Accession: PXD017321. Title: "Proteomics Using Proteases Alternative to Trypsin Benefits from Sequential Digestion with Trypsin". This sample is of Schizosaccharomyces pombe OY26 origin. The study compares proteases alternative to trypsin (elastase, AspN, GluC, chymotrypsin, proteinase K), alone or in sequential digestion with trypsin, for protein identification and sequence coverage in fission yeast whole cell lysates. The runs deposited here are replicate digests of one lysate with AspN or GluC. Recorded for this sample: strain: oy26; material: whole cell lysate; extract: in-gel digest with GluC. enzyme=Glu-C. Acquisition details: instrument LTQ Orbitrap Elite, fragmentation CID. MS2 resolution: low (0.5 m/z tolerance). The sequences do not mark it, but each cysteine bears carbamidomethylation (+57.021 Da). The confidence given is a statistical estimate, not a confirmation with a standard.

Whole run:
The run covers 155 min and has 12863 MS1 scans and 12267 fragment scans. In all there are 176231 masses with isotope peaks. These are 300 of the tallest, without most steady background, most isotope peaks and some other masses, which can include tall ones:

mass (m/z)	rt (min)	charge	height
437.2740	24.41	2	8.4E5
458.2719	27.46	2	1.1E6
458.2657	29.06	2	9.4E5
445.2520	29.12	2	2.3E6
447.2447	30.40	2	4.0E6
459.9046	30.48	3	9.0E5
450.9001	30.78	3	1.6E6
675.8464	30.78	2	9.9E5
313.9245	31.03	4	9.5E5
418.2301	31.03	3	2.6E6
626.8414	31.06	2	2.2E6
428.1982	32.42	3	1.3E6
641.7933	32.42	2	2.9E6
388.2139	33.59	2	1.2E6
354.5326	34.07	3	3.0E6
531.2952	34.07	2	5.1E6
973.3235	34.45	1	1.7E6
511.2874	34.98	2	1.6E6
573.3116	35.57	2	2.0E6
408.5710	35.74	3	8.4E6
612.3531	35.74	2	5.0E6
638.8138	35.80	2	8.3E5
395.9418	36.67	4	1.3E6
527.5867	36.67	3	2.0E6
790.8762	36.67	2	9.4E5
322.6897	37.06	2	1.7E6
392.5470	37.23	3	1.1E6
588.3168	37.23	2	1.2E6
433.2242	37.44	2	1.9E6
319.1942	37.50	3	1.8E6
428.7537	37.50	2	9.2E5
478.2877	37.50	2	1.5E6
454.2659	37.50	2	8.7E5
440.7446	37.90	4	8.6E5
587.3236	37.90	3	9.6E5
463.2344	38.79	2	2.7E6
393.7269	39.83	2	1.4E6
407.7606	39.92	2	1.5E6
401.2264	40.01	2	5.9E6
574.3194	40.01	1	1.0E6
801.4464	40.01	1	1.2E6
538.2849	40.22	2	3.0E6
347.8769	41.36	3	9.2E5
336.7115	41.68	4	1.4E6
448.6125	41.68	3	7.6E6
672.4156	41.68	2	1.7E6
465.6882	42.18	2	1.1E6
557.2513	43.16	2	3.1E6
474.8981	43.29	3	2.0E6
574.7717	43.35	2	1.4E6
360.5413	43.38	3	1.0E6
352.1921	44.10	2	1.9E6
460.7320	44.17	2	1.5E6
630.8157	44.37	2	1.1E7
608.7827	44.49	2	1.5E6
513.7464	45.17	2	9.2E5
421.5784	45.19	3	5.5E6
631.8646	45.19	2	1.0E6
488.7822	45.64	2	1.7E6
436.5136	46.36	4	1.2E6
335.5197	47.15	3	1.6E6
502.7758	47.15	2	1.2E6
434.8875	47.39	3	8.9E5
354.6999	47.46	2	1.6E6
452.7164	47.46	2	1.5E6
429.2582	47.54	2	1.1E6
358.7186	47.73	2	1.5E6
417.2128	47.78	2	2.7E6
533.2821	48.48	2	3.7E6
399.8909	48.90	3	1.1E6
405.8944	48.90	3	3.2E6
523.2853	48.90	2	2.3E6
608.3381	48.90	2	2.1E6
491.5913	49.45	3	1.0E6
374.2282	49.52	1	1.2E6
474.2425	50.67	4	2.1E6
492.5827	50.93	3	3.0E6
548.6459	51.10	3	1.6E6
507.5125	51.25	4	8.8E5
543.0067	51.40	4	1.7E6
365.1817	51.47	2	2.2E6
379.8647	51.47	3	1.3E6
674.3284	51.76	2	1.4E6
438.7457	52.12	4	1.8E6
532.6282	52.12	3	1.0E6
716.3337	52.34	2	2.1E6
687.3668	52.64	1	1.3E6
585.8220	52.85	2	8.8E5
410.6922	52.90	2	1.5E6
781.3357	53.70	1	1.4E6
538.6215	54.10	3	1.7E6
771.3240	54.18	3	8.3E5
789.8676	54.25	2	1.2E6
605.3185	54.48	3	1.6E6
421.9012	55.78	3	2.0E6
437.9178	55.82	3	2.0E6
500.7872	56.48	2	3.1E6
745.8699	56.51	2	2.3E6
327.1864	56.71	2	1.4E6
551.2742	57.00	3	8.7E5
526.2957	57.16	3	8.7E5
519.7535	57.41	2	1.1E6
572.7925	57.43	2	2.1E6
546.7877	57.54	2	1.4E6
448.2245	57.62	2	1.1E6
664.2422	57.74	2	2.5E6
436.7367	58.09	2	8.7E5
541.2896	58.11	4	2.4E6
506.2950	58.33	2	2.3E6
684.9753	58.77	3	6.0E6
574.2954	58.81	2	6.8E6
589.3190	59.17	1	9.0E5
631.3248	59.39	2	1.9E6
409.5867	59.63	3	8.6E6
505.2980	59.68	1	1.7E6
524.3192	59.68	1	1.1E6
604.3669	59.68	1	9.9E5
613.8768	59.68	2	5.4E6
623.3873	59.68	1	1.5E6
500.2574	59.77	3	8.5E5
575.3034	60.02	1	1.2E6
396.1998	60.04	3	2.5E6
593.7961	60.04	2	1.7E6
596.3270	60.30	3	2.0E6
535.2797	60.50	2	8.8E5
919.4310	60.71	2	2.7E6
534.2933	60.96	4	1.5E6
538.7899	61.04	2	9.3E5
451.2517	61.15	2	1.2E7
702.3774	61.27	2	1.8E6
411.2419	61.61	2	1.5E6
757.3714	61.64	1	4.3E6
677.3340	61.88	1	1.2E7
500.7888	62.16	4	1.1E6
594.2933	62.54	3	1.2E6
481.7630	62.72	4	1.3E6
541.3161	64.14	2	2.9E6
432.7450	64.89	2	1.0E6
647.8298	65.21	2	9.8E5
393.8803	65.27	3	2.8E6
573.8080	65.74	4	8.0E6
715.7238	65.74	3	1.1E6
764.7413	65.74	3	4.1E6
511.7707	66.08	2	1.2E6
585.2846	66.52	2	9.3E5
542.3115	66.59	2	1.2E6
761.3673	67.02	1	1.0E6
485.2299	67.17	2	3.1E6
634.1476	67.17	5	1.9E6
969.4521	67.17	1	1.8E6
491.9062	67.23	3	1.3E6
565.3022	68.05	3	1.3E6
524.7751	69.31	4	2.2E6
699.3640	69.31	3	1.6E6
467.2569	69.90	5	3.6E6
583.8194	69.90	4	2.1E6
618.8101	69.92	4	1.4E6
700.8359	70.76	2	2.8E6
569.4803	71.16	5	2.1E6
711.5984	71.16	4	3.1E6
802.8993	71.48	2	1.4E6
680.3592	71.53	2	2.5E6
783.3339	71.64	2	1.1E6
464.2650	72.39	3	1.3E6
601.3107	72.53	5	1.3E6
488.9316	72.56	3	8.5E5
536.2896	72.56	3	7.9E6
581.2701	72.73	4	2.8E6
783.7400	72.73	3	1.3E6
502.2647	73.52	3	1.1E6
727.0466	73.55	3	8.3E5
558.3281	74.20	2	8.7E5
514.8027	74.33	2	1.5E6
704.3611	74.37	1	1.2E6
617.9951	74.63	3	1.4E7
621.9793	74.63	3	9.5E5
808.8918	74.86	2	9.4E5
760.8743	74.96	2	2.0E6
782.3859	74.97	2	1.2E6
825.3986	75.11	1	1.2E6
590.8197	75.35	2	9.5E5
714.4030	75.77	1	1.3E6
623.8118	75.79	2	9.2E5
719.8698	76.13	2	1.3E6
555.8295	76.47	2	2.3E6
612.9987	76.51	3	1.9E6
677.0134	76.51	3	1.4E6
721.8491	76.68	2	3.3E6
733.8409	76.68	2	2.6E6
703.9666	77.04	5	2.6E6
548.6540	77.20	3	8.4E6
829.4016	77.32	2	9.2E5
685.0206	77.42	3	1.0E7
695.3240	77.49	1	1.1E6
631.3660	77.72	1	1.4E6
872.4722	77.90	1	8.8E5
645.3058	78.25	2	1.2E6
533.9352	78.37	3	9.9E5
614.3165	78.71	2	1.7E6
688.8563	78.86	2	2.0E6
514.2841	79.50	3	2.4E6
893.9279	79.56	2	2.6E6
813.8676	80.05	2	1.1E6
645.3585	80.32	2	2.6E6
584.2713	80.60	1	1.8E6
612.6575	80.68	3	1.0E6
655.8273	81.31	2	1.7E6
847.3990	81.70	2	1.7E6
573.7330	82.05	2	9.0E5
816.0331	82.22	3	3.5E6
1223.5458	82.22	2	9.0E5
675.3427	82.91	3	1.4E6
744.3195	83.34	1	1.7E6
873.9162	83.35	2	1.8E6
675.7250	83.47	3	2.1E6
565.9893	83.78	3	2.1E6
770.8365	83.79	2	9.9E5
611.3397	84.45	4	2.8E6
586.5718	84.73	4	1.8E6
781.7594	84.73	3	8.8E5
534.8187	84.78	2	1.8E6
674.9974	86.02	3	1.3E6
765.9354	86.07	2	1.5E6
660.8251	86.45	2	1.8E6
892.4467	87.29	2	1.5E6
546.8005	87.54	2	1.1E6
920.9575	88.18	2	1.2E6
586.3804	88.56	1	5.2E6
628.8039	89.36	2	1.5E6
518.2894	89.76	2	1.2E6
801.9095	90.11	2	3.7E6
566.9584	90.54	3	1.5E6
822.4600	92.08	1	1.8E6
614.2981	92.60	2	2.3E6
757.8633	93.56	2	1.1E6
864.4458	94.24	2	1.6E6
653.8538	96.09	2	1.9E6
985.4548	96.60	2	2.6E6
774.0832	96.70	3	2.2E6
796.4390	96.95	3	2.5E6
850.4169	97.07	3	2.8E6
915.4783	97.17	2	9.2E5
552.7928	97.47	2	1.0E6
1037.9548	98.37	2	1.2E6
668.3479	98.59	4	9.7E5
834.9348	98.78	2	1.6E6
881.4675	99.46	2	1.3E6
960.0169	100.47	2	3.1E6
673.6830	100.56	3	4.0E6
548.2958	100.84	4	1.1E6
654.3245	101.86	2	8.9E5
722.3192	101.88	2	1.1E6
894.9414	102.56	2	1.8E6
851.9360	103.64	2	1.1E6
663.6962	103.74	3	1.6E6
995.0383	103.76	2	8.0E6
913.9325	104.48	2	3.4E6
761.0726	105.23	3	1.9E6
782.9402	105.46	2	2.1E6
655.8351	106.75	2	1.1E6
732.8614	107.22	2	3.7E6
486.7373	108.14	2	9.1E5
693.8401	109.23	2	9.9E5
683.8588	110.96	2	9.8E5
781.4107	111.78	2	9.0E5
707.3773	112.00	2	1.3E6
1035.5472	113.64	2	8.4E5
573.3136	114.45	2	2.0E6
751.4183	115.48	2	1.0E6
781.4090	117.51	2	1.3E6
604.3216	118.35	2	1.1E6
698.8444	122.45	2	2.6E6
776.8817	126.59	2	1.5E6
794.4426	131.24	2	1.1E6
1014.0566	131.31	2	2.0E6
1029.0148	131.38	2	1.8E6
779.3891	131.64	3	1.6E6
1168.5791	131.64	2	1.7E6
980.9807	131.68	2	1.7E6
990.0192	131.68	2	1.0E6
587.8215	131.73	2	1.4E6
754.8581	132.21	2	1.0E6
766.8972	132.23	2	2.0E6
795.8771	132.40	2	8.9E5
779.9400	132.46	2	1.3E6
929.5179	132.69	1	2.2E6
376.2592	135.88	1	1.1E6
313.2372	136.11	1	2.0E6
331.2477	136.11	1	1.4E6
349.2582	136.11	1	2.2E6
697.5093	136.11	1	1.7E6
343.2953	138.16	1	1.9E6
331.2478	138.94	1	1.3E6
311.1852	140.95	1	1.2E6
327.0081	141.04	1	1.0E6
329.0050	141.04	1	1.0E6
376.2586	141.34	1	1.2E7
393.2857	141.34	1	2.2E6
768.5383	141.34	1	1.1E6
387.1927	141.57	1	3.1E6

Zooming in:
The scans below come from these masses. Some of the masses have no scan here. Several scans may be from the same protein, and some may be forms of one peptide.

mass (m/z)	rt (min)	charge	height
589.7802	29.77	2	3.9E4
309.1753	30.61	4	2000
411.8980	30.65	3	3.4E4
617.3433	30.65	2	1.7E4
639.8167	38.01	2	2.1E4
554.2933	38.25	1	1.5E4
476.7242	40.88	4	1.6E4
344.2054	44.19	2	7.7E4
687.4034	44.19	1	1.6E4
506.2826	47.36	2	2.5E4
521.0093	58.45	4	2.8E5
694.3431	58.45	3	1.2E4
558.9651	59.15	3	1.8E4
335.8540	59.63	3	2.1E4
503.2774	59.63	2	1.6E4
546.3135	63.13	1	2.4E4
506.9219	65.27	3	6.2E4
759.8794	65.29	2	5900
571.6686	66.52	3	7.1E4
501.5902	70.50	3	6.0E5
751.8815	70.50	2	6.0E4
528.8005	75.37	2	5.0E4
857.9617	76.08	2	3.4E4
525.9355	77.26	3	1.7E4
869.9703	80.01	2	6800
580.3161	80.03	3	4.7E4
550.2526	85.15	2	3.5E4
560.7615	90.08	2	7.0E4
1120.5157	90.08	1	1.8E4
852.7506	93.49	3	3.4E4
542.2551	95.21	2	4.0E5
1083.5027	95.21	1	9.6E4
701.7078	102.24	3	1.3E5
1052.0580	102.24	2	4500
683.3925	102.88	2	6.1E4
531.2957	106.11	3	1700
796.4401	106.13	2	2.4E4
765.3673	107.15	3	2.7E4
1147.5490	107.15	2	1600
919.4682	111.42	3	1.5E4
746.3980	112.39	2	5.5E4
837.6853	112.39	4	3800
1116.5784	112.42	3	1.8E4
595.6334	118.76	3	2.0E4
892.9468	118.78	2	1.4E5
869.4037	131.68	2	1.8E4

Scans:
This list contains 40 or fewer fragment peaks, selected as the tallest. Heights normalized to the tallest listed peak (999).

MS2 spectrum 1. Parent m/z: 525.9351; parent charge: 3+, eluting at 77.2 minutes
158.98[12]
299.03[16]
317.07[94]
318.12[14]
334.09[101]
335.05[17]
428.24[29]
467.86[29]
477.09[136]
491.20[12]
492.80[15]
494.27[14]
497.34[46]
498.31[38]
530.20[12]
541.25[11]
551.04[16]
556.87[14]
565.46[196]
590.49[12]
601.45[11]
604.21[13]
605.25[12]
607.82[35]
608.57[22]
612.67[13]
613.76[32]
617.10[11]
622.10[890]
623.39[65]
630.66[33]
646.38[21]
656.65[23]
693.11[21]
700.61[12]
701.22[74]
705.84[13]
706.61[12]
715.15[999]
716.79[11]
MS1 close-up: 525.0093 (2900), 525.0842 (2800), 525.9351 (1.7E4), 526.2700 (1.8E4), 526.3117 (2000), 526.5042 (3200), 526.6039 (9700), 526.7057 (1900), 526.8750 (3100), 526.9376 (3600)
Peptide: IHGTVDNLHAAIWE [highly likely]
Protein: RNA-binding protein rnc1 (rnc1, O74919)
Assigned peaks:
b13^2 715.15
b12^2 622.10
b11^2 565.46
b13^3 or y8^2 477.09
y2 334.09
y2-NH3 317.07
b6 623.39

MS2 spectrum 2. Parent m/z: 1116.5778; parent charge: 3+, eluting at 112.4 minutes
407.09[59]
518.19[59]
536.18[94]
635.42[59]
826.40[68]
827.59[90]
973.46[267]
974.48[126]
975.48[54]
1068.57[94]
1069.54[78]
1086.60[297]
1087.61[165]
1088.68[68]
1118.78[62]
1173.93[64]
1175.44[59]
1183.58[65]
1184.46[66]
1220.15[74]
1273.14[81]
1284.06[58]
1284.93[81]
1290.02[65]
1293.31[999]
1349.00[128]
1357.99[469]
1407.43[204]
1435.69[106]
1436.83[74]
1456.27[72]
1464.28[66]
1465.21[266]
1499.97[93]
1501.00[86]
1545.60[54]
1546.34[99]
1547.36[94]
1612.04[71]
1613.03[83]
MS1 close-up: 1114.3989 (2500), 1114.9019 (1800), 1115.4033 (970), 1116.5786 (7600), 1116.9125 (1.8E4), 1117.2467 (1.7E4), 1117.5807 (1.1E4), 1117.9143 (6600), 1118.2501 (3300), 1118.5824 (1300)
Peptide: [+42.0106]-SQYDVEPLLSKAAILNKYADLPQNGKVMAE [highly likely]
Protein: Glutamine synthetase (gln1, Q09179)
Assigned peaks:
b24^2 1357.99
y10 1086.60
y9 973.46
b24-H2O^2 or y25-NH3^2 1349.00
y13 1435.69
y10-H2O 1068.57
b4 536.18
b27^2 1499.97
y13 isotope 1436.83
y27^2 1464.28
y11-H2O 1183.58
b4-H2O 518.19

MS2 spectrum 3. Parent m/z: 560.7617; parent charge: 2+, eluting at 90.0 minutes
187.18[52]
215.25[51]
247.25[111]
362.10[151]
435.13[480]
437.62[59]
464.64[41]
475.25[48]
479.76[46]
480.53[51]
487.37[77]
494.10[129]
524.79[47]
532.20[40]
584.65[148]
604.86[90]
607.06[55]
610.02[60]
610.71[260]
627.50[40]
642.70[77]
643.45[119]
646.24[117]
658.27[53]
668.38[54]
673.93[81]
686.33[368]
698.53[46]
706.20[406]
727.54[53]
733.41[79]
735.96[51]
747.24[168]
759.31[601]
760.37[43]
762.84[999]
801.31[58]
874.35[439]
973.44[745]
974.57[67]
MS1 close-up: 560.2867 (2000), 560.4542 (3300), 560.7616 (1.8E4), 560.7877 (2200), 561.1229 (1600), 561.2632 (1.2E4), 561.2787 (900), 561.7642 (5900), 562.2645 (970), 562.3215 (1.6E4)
Peptide: YGVDPNLDVE [almost certain]
Protein: 26S proteasome regulatory subunit rpn10 (rpn10, O94444)
Assigned peaks:
b9 973.44
b7 759.31
b4 435.13
b8 874.35
y6 686.33
y3 362.10
b6 646.24
y2 247.25
b9 isotope 974.57
y7 801.31
y6-H2O 668.38
y4 475.25
b7 isotope 760.37
b5 532.20

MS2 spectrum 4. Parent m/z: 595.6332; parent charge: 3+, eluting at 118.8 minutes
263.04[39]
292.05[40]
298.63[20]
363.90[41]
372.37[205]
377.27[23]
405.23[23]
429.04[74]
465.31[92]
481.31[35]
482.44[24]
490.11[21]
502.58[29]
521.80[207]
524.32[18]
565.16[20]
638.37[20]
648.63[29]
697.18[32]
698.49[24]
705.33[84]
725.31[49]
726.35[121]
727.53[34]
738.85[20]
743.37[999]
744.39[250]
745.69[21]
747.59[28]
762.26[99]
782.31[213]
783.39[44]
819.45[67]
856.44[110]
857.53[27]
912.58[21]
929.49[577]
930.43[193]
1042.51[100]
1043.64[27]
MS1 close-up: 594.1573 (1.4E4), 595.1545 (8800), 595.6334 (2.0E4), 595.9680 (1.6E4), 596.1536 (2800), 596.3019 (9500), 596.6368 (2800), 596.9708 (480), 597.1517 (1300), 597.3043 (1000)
Peptide: YQIVDYFLPRLNDE [almost certain]
Protein: Small ribosomal subunit protein uS5 (rps2, O74892)
Assigned peaks:
y6 743.37
b7 929.49
y6 isotope 744.39
b6 782.31
b8^2 521.80
y6^2 372.37
b7 isotope 930.43
y6-NH3 726.35
y7 856.44
b8 1042.51
b12^2 762.26
b7^2 465.31
b11^2 705.33
b13^2 819.45
y6-H2O 725.31
b6 isotope 783.39
b2 292.05
y2 263.04
y6-NH3 isotope 727.53
b10^2 648.63
y12^2 747.59
y7 isotope 857.53
b8 isotope 1043.64
b3 405.23
y4 490.11

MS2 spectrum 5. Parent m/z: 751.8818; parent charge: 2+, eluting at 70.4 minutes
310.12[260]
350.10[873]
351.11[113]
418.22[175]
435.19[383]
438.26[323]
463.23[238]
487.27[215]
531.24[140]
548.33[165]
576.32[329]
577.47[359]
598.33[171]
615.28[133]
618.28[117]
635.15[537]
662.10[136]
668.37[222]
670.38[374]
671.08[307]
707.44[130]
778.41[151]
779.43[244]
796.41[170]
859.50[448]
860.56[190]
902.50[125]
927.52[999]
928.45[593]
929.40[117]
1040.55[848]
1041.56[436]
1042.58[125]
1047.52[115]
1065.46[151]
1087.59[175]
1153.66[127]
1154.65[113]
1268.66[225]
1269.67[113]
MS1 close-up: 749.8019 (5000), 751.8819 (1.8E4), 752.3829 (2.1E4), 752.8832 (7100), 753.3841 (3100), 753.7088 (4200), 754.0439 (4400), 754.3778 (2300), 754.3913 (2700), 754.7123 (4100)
Peptide: YADILMQTEKKY [almost certain]
Protein: Small ribosomal subunit protein uS5 (rps2, O74892)
Assigned peaks:
y7 927.52
b3 350.10
y8 1040.55
y7 isotope 928.45
y10^2 635.15
y8 isotope 1041.56
a4 435.19
y11^2 670.38
y9^2 577.47
b5 576.32
y3 438.26
y2 310.12
y6-NH3 779.43
b4 463.23
y10 1268.66
y5 668.37
y6 796.41
a5 548.33
y6-H2O 778.41
b9 1065.46
b6 707.44
y9 1153.66
b9-H2O 1047.52
b3 isotope 351.11
y9 isotope 1154.65
y10 isotope 1269.67

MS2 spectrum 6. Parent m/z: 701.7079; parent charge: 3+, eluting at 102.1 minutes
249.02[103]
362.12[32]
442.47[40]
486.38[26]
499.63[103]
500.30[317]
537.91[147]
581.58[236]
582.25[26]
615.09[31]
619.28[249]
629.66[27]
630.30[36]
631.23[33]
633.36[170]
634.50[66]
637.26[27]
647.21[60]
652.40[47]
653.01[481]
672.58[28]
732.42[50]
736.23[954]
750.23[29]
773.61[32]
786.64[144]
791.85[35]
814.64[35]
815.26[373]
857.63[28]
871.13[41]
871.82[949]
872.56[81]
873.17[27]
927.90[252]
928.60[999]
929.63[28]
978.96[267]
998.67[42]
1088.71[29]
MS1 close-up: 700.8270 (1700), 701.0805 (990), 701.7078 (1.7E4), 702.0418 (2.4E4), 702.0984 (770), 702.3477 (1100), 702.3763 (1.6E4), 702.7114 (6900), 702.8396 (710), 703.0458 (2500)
Peptide: DRRPASSIDPYLVTGIITE [almost certain]
Protein: Glutamine synthetase (gln1, Q09179)
Assigned peaks:
b13^2 736.23
b16^2 871.82
b18^3 653.01
b15^2 815.26
b18^2 978.96
b17^2 927.90
b17^3 619.28
b16^3 581.58
y6 633.36
b14^2 786.64
y2 249.02
b9^2 499.63
y6 isotope 634.50
y7 732.42
b9 998.67
b8^2 442.47
y3 362.12

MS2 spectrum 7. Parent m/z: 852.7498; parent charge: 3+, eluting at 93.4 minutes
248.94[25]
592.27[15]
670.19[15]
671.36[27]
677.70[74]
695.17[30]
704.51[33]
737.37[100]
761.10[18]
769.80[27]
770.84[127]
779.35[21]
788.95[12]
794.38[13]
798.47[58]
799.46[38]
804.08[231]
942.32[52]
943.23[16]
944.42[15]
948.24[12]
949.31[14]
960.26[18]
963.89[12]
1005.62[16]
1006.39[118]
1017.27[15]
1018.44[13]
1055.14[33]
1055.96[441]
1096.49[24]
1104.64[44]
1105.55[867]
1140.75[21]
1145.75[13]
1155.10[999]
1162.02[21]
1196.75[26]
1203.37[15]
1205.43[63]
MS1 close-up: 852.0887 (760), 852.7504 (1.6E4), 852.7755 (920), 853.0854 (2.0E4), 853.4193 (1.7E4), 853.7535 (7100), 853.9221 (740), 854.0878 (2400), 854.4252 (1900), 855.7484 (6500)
Peptide: AQDHAQQYKLGIWGPSDDVVVTE [highly likely]
Protein: Staphylococcal nuclease domain-containing protein 1 (snd1, Q9Y7U7)
Assigned peaks:
b19^2 1055.96
b22^3 804.08
b13^2 770.84
b18^2 1006.39
b20^3 737.37
b22^2 1205.43
b8 942.32
y2 248.94
b7 779.35
b8 isotope 943.23

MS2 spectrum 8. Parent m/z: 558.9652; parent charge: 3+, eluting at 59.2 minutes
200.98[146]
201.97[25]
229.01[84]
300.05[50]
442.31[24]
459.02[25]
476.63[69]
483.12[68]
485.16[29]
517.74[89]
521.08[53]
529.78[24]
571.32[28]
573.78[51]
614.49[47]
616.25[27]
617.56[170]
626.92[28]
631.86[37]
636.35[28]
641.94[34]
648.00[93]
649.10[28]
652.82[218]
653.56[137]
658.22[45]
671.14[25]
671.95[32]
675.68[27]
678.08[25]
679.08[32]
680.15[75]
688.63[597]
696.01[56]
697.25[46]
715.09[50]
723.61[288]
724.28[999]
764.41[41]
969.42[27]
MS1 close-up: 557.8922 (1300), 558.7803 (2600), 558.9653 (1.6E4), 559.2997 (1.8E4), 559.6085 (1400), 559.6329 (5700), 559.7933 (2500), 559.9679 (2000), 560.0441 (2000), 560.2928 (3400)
Peptide: DLAAASLAYKVHNKSS [almost certain]
Protein: Uncharacterized protein P11E10.01 (SPAP11E10.01, Q9HDZ0)
Assigned peaks:
y14^2 724.28
y13^2 688.63
y12^2 652.82
y11^2 617.56
a2 200.98
y9^2 517.74
b2 229.01
y10^2 573.78
b3 300.05
y6 671.14
b13^2 678.08
b5 442.31

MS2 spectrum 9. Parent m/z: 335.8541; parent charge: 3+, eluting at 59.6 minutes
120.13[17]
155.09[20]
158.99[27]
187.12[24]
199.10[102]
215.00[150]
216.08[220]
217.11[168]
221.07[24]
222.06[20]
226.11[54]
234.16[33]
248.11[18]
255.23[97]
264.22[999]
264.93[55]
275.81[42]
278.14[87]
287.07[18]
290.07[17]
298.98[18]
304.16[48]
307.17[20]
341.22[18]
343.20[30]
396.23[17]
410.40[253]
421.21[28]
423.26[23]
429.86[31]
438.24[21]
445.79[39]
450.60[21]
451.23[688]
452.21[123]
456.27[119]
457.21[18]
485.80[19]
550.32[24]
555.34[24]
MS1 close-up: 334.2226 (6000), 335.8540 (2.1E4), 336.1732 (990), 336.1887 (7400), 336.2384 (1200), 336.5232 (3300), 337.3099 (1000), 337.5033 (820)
Peptide: DARLVFRE [almost certain]
Protein: Staphylococcal nuclease domain-containing protein 1 (snd1, Q9Y7U7)
Assigned peaks:
y3 451.23
y6^2 410.40
y3 isotope 452.21
b4 456.27
b5^2 278.14
y3^2 226.11
y2 304.16
y4^2 275.81
y7^2 445.79
b7^2 429.86
b3 343.20
a2 158.99
b5 555.34
y4 550.32
b2 187.12
b4-H2O 438.24
b4 isotope 457.21

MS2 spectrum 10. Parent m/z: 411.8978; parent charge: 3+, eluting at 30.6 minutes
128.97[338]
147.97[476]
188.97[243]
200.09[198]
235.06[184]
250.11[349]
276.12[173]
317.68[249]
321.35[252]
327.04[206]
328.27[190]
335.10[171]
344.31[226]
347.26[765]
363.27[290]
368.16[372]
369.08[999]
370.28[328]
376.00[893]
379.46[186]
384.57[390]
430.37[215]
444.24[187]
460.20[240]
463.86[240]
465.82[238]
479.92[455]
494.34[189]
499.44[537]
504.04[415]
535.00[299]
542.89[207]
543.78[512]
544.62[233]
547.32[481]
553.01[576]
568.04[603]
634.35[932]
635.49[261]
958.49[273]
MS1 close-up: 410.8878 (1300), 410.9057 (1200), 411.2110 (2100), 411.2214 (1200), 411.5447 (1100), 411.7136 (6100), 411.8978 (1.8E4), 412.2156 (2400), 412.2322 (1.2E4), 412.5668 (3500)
Peptide: VKRDTSSLAKE [almost certain]
Protein: Mitochondrial import inner membrane translocase subunit tim50 (tim50, O13636)
Assigned peaks:
y6 634.35
y3 347.26
y10^2 568.04
b4 499.44
b10^2 543.78
y5 547.32
y1 147.97
b9^2 479.92
y9^2 504.04
y7^2 368.16
b4^2 250.11
b10-H2O^2 535.00
b10^3 363.27
b9 958.49
y6 isotope 635.49
y6^2 317.68
y4 460.20
b6^2 344.31
a2 200.09
b8^2 444.24
y2 276.12

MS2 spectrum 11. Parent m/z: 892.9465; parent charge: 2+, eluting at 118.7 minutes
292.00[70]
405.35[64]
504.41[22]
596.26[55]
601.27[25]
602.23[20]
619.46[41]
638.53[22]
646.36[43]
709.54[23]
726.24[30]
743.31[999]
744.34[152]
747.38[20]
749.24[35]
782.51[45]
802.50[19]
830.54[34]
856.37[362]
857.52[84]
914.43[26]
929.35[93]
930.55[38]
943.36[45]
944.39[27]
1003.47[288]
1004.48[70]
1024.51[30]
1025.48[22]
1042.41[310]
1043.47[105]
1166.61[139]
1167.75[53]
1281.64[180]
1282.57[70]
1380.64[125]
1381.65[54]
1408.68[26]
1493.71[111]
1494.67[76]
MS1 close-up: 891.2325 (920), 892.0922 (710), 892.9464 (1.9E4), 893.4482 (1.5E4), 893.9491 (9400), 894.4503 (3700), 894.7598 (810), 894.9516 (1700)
Same neutral mass as scan 4, at another charge and at about the same time. Shared peaks include that scan's b2, b3, b6, b7, b8, y6 and y7.
Peptide: YQIVDYFLPRLNDE [almost certain]
Protein: Small ribosomal subunit protein uS5 (rps2, O74892)
Assigned peaks:
y6 743.31
y7 856.37
b8 1042.41
y8 1003.47
y10 1281.64
y6 isotope 744.34
y9 1166.61
y11 1380.64
y12 1493.71
b8 isotope 1043.47
b7 929.35
y7 isotope 857.52
y12 isotope 1494.67
b2 292.00
y8 isotope 1004.48
y10 isotope 1282.57
b3 405.35
y11 isotope 1381.65
y9 isotope 1167.75
b6 782.51
y5 646.36
b5 619.46
b7 isotope 930.55
b8-H2O 1024.51
y6-NH3 726.24
b11 1408.68
b5-H2O 601.27
b4 504.41

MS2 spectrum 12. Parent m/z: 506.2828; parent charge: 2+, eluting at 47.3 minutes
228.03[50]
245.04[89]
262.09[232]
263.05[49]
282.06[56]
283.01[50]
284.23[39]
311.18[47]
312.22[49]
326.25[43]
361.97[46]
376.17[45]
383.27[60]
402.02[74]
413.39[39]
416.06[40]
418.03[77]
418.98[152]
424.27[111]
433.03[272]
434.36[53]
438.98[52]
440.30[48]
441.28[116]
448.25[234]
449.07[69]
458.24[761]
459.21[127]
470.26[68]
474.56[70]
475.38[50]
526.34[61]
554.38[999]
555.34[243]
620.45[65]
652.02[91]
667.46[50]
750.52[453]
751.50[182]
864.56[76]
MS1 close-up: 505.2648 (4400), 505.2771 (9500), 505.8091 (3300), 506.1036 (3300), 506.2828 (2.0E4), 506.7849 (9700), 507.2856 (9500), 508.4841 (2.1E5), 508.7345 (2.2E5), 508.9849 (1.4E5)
Peptide: LARNVPVNE [almost certain]
Protein: Pre-mRNA-processing factor 17 (prp17, O43071)
Assigned peaks:
b5 554.38
y4 458.24
b7 750.52
b8^2 433.03
b5 isotope 555.34
y2 262.09
b7 isotope 751.50
y4 isotope 459.21
y4-NH3 441.28
y2-NH3 245.04
b8 864.56
a5 526.34
y4-H2O 440.30

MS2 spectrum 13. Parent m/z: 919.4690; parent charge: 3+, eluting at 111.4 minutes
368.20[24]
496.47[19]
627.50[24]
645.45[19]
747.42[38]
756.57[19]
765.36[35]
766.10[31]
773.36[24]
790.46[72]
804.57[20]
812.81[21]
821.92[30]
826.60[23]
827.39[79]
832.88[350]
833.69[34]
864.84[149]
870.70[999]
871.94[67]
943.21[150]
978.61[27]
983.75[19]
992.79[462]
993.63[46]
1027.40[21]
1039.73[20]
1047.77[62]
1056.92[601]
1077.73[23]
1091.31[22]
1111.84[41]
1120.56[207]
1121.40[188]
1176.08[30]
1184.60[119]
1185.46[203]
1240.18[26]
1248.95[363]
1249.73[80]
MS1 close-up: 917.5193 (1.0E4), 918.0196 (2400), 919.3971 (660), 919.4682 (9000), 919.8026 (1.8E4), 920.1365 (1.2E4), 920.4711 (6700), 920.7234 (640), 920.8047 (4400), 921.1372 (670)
Peptide: AEQKTSIFNLLFHPEEVQQQQLE [highly likely]
Protein: Mitochondrial import inner membrane translocase subunit tim50 (tim50, O13636)
Assigned peaks:
b22^3 870.70
y17^2 or b18^2 1056.92
b17^2 992.79
b21^2 1248.95
b21^3 832.88
b19^2 1120.56
b16^2 943.21
b22-H2O^3 or b22-NH3^3 864.84
b20^2 1184.60
b13^2 765.36
y6 773.36
y13^2 812.81

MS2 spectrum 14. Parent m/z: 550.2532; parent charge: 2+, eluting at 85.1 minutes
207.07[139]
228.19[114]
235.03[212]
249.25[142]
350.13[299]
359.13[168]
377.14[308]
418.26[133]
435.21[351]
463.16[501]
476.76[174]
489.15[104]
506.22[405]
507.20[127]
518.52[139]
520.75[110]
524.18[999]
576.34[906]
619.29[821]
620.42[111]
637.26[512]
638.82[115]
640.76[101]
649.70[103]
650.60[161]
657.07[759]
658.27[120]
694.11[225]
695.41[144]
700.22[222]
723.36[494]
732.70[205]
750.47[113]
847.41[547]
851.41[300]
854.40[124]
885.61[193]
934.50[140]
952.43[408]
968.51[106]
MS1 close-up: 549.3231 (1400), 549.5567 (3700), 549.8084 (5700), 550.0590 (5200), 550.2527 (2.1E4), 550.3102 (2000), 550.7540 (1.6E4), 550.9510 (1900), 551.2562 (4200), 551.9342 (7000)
Against scan 5, this peptide measures about 403.26 Da lighter. The peaks in common include scan 5's b3, b4 and b5. Moved by the same mass: that scan's y7 to 524.18 (y4 here), y8 to 637.26 (y5 here), y9 to 750.47 (y6 here).
Peptide: YADILM[+15.9949]QTE [almost certain]
Protein: Small ribosomal subunit protein uS5 (rps2, O74892)
Assigned peaks:
y4 524.18
b5 576.34
y5 637.26
b4 463.16
b6 723.36
b8 952.43
y3 377.14
b7 851.41
b3 350.13
b2 235.03
y3-H2O 359.13
b8-H2O 934.50
a2 207.07
y6 750.47

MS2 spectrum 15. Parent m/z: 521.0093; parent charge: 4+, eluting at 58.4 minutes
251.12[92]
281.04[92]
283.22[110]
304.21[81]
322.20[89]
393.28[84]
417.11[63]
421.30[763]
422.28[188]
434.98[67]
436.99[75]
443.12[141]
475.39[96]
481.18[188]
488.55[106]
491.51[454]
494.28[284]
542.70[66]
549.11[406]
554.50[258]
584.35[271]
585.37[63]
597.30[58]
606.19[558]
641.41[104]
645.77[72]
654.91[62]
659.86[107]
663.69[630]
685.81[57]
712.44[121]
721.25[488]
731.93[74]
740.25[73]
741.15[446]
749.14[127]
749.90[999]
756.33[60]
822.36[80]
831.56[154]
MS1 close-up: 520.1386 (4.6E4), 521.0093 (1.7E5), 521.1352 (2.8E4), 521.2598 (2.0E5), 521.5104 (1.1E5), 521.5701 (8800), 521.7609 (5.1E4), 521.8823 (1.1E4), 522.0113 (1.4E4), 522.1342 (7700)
Peptide: HIAVYGDDNDLRLTGRHE [almost certain]
Protein: Glutamine synthetase (gln1, Q09179)
Assigned peaks:
b4 421.30
y11^2 663.69
y10^2 606.19
y12^2 721.25
y8^2 491.51
y9^2 549.11
b5 584.35
y14^3 554.50
b4 isotope 422.28
y12^3 or y4-NH3 481.18
y6 712.44
b6 641.41
b2 251.12
b3 322.20
a4 393.28
b3-H2O 304.21
y7^2 434.98
b5 isotope 585.37
b7 756.33

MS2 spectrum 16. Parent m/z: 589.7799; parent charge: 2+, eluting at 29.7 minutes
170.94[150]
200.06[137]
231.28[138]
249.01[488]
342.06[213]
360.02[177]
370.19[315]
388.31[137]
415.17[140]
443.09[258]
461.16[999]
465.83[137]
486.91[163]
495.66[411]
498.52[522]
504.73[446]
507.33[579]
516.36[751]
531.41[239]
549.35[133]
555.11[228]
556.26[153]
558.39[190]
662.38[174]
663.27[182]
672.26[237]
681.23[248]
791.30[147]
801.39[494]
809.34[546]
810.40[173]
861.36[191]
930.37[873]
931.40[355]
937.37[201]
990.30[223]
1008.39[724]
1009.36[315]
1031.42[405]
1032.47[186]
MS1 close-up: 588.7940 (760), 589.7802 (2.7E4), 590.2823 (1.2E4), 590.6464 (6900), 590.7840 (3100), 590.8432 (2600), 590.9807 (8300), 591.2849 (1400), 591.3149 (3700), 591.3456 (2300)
Peptide: VAAQKSSEETE [almost certain]
Protein: 26S proteasome regulatory subunit rpn10 (rpn10, O94444)
Assigned peaks:
b9 930.37
b10^2 516.36
y9 1008.39
y4 or b10-H2O^2 507.33
y7 809.34
b8 801.39
y2 249.01
y9^2 504.73
b10 1031.42
b9 isotope 931.40
b4 370.19
y9 isotope 1009.36
y6 681.23
y10-H2O^2 531.41
b7 672.26
y8 937.37
b10 isotope 1032.47
y6-H2O 663.27
y3-H2O 360.02
y7 isotope 810.40
b2 170.94
y7-H2O 791.30
b9^2 465.83

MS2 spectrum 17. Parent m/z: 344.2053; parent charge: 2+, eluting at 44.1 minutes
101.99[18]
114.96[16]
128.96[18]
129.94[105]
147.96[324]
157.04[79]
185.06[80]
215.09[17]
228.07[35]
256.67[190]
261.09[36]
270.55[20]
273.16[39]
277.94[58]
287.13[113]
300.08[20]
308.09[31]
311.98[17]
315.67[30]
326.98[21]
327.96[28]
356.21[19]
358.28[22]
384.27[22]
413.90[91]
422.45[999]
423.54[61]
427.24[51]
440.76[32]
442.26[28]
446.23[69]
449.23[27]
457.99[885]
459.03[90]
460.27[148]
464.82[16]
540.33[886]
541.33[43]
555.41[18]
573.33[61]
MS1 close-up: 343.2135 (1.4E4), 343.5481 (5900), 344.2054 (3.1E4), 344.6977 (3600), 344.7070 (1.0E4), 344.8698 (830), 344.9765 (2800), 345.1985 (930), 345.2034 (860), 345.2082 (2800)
Peptide: GGIKAIE [almost certain]
Protein: Glutamine synthetase (gln1, Q09179)
Assigned peaks:
b6 540.33
y1 147.96
y4 460.27
y5^2 287.13
y1-H2O 129.94
y5 573.33
b5 427.24
b6 isotope 541.33
y2 261.09
b3 228.07
y6^2 315.67
y4-H2O 442.26
b4 356.21

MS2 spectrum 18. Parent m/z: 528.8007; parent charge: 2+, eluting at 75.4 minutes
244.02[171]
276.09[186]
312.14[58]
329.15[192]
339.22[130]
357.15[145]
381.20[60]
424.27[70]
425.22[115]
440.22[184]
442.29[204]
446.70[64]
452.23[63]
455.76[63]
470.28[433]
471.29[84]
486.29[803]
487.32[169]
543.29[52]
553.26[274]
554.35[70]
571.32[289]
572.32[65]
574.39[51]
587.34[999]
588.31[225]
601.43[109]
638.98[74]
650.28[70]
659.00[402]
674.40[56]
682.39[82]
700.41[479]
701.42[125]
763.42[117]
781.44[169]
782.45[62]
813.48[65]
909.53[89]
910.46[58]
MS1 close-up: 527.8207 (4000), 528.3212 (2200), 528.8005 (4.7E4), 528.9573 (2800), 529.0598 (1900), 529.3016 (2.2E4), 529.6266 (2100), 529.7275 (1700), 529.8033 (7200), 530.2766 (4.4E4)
Peptide: AGDLLTPIKE [almost certain]
Protein: Uncharacterized protein P11E10.01 (SPAP11E10.01, Q9HDZ0)
Assigned peaks:
y5 587.34
y4 486.29
y6 700.41
b5 470.28
b6 571.32
b6-H2O 553.26
y5 isotope 588.31
a5 442.29
a4 329.15
y2 276.09
b3 244.02
y4 isotope 487.32
b8 781.44
b4 357.15
b4-H2O 339.22
y6 isotope 701.42
b8-H2O 763.42
b9 909.53
b5 isotope 471.29
y6-H2O 682.39
b6-H2O isotope 554.35
b7-H2O 650.28
y7 813.48
b6 isotope 572.32
b5-H2O 452.23
b8 isotope 782.45
a6 543.29

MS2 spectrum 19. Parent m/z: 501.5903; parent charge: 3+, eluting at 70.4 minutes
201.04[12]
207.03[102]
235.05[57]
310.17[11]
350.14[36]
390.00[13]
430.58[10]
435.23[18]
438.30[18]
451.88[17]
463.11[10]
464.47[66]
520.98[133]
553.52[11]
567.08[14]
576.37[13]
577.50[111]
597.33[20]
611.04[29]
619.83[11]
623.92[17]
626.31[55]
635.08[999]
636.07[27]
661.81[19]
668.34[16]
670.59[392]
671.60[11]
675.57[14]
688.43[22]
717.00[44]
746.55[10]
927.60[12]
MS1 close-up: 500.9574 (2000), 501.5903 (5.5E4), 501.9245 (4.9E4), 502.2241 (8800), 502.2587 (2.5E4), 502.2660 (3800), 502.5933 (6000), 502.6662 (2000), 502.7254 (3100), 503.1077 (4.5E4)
Same neutral mass as scan 5, in a different charge state and at about the same time. The peaks in common include scan 5's b3, y9^2, y10^2 and y11^2.
Peptide: YADILMQTEKKY [almost certain]
Protein: Small ribosomal subunit protein uS5 (rps2, O74892)
Assigned peaks:
y10^2 635.08
y11^2 670.59
y8^2 520.98
y9^2 577.50
a2 207.03
y7^2 464.47
b2 235.05
b3 350.14

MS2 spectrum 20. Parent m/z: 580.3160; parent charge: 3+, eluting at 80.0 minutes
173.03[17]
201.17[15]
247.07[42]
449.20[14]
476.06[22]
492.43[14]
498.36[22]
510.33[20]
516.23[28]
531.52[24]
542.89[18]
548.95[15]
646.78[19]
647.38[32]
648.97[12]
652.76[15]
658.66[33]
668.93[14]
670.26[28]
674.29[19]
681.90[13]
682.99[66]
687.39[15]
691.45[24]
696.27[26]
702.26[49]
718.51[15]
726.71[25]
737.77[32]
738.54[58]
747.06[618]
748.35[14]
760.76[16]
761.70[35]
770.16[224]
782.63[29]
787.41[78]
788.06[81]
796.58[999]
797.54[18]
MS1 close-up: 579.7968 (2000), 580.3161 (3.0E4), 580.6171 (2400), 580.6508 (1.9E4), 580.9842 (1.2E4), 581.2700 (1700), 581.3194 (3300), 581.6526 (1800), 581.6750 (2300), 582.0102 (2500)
Peptide: SLSLAKSLLQHDAQVE [almost certain]
Protein: Staphylococcal nuclease domain-containing protein 1 (snd1, Q9Y7U7)
Assigned peaks:
b15^2 796.58
b14^2 747.06
y14^2 770.16
b15-H2O^2 787.41
b13^2 682.99
y2 247.07
b12^2 647.38
y13^2 726.71

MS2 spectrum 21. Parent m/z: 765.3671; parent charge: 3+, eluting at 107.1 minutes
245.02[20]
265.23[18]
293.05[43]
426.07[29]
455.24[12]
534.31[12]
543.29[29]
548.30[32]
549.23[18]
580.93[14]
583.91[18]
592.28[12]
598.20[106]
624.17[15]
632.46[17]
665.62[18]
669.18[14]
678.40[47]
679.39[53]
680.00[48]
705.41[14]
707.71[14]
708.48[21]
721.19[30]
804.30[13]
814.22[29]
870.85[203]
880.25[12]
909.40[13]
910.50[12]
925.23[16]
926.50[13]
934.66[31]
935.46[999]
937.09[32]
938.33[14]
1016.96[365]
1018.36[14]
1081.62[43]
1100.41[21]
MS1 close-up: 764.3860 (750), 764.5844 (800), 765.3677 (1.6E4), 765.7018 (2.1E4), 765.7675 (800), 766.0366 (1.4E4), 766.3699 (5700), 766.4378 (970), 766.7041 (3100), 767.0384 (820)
Peptide: ARLNHIGFWVYGDPLEYED [almost certain]
Protein: Staphylococcal nuclease domain-containing protein 1 (snd1, Q9Y7U7)
Assigned peaks:
b16^2 935.46
b17^2 1016.96
b15^2 870.85
b10^2 598.20
b11^2 679.39
b9^2 548.30
b18^3 721.19
b14^2 814.22
y3 426.07
y9 1100.41
y2-H2O 245.02

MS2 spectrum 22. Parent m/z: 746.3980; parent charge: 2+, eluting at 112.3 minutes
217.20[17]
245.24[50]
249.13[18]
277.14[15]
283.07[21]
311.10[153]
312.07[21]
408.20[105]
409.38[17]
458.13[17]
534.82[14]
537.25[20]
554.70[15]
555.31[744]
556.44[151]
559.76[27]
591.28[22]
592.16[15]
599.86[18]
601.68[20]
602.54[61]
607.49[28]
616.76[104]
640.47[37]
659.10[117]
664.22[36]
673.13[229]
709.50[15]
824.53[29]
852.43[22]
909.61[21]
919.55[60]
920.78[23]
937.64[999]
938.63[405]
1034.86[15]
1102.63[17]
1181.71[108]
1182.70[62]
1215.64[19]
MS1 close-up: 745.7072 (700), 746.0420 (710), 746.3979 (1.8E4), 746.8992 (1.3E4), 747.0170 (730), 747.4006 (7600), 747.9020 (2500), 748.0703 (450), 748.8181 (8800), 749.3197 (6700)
Peptide: no peptide assigned

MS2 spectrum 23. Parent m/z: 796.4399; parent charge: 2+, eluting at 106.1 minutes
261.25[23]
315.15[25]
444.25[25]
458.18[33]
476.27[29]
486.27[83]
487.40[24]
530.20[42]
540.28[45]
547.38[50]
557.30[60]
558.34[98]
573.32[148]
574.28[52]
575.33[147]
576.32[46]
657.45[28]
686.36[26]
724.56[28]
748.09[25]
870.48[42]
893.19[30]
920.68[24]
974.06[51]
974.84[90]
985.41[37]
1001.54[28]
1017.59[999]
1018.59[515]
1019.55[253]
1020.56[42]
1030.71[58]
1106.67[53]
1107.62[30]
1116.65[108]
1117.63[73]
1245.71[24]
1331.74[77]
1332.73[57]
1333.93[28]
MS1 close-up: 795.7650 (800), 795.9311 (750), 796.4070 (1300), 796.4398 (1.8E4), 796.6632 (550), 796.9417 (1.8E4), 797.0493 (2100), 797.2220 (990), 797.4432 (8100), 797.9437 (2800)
Peptide: FLSQVPSFISPLKE [almost certain]
Protein: U2 small nuclear ribonucleoprotein A' (lea1, Q9USX8)
Assigned peaks:
y9 1017.59
y9 isotope 1018.59
y5 573.32
b5 575.33
y10 1116.65
b5-NH3 558.34
y4 486.27
y12 1331.74
y10 isotope 1117.63
b5-H2O 557.30
y12 isotope 1332.73
b10 1106.67
y5 isotope 574.28
a5 547.38
b5 isotope 576.32
b4-H2O 458.18
b10 isotope 1107.62
b4 476.27
b9-H2O 1001.54
y6 686.36
y4 isotope 487.40
b2 261.25

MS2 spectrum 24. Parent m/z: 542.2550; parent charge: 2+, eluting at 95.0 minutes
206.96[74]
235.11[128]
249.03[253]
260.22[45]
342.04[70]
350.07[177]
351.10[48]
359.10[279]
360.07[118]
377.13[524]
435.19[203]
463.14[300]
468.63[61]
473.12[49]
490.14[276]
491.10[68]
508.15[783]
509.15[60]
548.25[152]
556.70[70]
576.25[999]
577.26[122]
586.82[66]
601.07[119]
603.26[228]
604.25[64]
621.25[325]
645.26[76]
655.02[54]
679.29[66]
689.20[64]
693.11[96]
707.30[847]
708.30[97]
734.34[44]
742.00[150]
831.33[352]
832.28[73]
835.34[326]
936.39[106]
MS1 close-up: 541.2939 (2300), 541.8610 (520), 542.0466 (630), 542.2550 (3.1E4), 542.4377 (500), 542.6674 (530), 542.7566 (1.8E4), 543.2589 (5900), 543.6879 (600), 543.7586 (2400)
Against scan 14, this peptide measures about 16.00 Da lighter. The peaks in common include that scan's b2, b3, b4, b5 and y3. Shifted by that mass: scan 14's b6 to 707.30, b7 to 835.34, b8 to 936.39, y4 to 508.15, y5 to 621.25.
Peptide: YADILMQTE [almost certain]
Protein: Small ribosomal subunit protein uS5 (rps2, O74892)
Assigned peaks:
b5 576.25
b6 707.30
y4 508.15
y3 377.13
b7 835.34
y5 621.25
b4 463.14
y3-H2O 359.10
y4-H2O 490.14
y2 249.03
y5-H2O 603.26
a4 435.19
b3 350.07
a5 548.25
b2 235.11
b5 isotope 577.26
b8 936.39
b6 isotope 708.30
a2 206.96
a6 679.29
b6-H2O 689.20
y4 isotope 509.15
b3 isotope 351.10
y6 734.34

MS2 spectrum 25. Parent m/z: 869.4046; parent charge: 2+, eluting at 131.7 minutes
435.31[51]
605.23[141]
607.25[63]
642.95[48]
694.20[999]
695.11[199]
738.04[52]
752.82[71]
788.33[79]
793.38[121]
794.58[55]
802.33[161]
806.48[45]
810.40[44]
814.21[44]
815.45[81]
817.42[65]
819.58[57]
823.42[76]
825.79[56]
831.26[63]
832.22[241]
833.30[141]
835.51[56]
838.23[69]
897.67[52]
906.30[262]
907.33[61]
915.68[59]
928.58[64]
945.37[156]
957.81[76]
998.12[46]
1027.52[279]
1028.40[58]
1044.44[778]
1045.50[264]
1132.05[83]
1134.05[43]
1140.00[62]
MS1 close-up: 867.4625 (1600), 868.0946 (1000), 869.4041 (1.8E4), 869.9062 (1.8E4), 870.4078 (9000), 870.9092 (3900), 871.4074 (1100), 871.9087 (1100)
Peptide: FFYNFILVSDSGEEA [highly likely]
Protein: Uncharacterized carboxypeptidase C24C9.08 (SPAC24C9.08, O13968)
Assigned peaks:
y7 694.20
b8 1044.44
b8-NH3 1027.52
b8 isotope 1045.50
y9 906.30
b6 832.22
y7 isotope 695.11
b7 945.37
b6 isotope 833.30
y8 793.38
b6-NH3 815.45
y6 607.25
y9 isotope 907.33
b8-NH3 isotope 1028.40
b6-H2O 814.21

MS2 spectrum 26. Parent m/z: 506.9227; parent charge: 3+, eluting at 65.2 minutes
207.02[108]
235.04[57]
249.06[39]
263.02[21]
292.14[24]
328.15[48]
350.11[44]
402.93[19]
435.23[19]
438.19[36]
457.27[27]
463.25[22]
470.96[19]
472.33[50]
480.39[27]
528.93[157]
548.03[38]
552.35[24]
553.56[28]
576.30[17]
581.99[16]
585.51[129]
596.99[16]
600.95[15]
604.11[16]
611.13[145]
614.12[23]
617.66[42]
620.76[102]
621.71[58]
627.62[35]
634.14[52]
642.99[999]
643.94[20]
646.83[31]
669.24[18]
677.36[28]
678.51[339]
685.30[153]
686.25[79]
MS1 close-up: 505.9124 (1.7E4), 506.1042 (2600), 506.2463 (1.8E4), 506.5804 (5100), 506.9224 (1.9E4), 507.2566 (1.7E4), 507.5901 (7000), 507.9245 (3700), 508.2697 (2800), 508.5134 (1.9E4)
Relative to scan 19, the neutral mass is about 16.00 Da heavier. The peaks in common include scan 19's b2 and b3. Moved by the same mass, divided by the ion's charge: that scan's y7^2 to 472.33, y8^2 to 528.93, y9^2 to 585.51, y10^2 to 642.99, y11^2 to 678.51.
Peptide: YADILM[+15.9949]QTEKKY [almost certain]
Protein: Small ribosomal subunit protein uS5 (rps2, O74892)
Assigned peaks:
y10^2 642.99
y11^2 678.51
y8^2 528.93
y9^2 585.51
a2 207.02
b2 235.04
y7^2 472.33
b3 350.11
y3 438.19
y2-H2O 292.14

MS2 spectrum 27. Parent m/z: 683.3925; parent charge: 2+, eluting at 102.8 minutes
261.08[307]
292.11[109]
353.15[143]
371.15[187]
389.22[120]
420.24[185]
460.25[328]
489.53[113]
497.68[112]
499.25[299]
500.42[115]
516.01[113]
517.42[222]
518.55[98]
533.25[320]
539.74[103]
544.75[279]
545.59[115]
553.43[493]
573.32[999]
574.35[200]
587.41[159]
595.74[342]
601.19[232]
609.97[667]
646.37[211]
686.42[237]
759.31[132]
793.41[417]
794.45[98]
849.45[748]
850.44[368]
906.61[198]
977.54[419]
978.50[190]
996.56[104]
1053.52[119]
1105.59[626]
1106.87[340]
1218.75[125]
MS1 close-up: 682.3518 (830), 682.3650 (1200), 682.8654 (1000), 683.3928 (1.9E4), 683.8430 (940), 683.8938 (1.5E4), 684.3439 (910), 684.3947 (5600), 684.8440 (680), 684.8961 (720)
Peptide: KALFLLYQQLE [almost certain]
Protein: RNA-binding protein rnc1 (rnc1, O74919)
Assigned peaks:
b5 573.32
b7 849.45
b10^2 609.97
b9 1105.59
b9^2 553.43
b8 977.54
y6 793.41
b7 isotope 850.44
b4 460.25
y2 261.08
y4-H2O 499.25
b6 686.42
y4 517.42
b5 isotope 574.35
y7 906.61
b8 isotope 978.50
y3-H2O 371.15
b10 1218.75
y3 389.22
y8 1053.52
y4-H2O isotope 500.42
y6 isotope 794.45
y4 isotope 518.55

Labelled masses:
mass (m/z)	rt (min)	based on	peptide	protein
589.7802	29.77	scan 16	VAAQKSSEETE	rpn10
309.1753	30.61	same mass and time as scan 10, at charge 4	VKRDTSSLAKE	tim50
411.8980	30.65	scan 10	VKRDTSSLAKE	tim50
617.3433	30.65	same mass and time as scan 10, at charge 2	VKRDTSSLAKE	tim50
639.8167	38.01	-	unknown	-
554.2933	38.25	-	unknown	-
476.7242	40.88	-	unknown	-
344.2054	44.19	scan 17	GGIKAIE	gln1
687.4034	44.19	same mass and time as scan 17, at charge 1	GGIKAIE	gln1
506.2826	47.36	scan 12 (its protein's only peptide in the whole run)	LARNVPVNE	prp17 (rests on one peptide)
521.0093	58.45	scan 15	HIAVYGDDNDLRLTGRHE	gln1
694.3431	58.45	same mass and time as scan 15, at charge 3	HIAVYGDDNDLRLTGRHE	gln1
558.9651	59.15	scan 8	DLAAASLAYKVHNKSS	SPAP11E10.01
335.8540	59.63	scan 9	DARLVFRE	snd1
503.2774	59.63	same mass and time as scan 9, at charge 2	DARLVFRE	snd1
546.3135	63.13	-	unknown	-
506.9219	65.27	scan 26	YADILM[+15.9949]QTEKKY	rps2
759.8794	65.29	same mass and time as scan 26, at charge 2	YADILM[+15.9949]QTEKKY	rps2
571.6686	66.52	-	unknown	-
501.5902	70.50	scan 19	YADILMQTEKKY	rps2
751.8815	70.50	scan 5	YADILMQTEKKY	rps2
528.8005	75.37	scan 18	AGDLLTPIKE	SPAP11E10.01
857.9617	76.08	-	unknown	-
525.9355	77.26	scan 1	IHGTVDNLHAAIWE	rnc1
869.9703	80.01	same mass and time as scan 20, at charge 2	SLSLAKSLLQHDAQVE	snd1
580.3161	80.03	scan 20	SLSLAKSLLQHDAQVE	snd1
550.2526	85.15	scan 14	YADILM[+15.9949]QTE	rps2
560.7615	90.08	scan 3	YGVDPNLDVE	rpn10
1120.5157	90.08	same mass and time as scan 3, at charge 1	YGVDPNLDVE	rpn10
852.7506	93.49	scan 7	AQDHAQQYKLGIWGPSDDVVVTE	snd1
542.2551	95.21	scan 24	YADILMQTE	rps2
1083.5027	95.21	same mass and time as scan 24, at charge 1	YADILMQTE	rps2
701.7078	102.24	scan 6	DRRPASSIDPYLVTGIITE	gln1
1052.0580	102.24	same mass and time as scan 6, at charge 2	DRRPASSIDPYLVTGIITE	gln1
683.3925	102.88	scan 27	KALFLLYQQLE	rnc1
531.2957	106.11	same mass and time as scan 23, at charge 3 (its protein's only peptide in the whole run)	FLSQVPSFISPLKE	lea1 (rests on one peptide)
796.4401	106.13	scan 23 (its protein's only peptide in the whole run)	FLSQVPSFISPLKE	lea1 (rests on one peptide)
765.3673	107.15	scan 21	ARLNHIGFWVYGDPLEYED	snd1
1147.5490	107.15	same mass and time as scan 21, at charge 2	ARLNHIGFWVYGDPLEYED	snd1
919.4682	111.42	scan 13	AEQKTSIFNLLFHPEEVQQQQLE	tim50
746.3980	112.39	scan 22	unknown	-
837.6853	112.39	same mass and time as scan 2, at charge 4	[+42.0106]-SQYDVEPLLSKAAILNKYADLPQNGKVMAE	gln1
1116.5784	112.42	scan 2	[+42.0106]-SQYDVEPLLSKAAILNKYADLPQNGKVMAE	gln1
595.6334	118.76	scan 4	YQIVDYFLPRLNDE	rps2
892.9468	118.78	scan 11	YQIVDYFLPRLNDE	rps2
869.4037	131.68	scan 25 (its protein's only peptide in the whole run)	FFYNFILVSDSGEEA	SPAC24C9.08 (rests on one peptide)

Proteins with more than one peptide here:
- Scans 1 and 27: 2 peptides of RNA-binding protein rnc1 (rnc1, O74919). These scans cover residues 229-242 and 380-390 of its 398 residues.
- Scans 2, 6, 15 and 17: 4 peptides of Glutamine synthetase (gln1, Q09179). These scans cover residues 2-31, 266-272, 285-302 and 336-354 of its 359 residues.
- Scans 3 and 16: 2 peptides of 26S proteasome regulatory subunit rpn10 (rpn10, O94444). These scans cover residues 200-209 and 227-237 of its 243 residues.
- Scans 4, 5, 11, 14, 19, 24 and 26: 3 peptides of Small ribosomal subunit protein uS5 (rps2, O74892). These scans cover residues 65-78 and 242-253 of its 253 residues.
- Scans 7, 9, 20 and 21: 4 peptides of Staphylococcal nuclease domain-containing protein 1 (snd1, Q9Y7U7). These scans cover residues 128-150, 546-561, 779-786 and 860-878 of its 878 residues.
- Scans 8 and 18: 2 peptides of Uncharacterized protein P11E10.01 (SPAP11E10.01, Q9HDZ0). These scans cover residues 261-270 and 315-330 of its 330 residues.
- Scans 10 and 13: 2 peptides of Mitochondrial import inner membrane translocase subunit tim50 (tim50, O13636). These scans cover residues 51-61 and 415-437 of its 452 residues.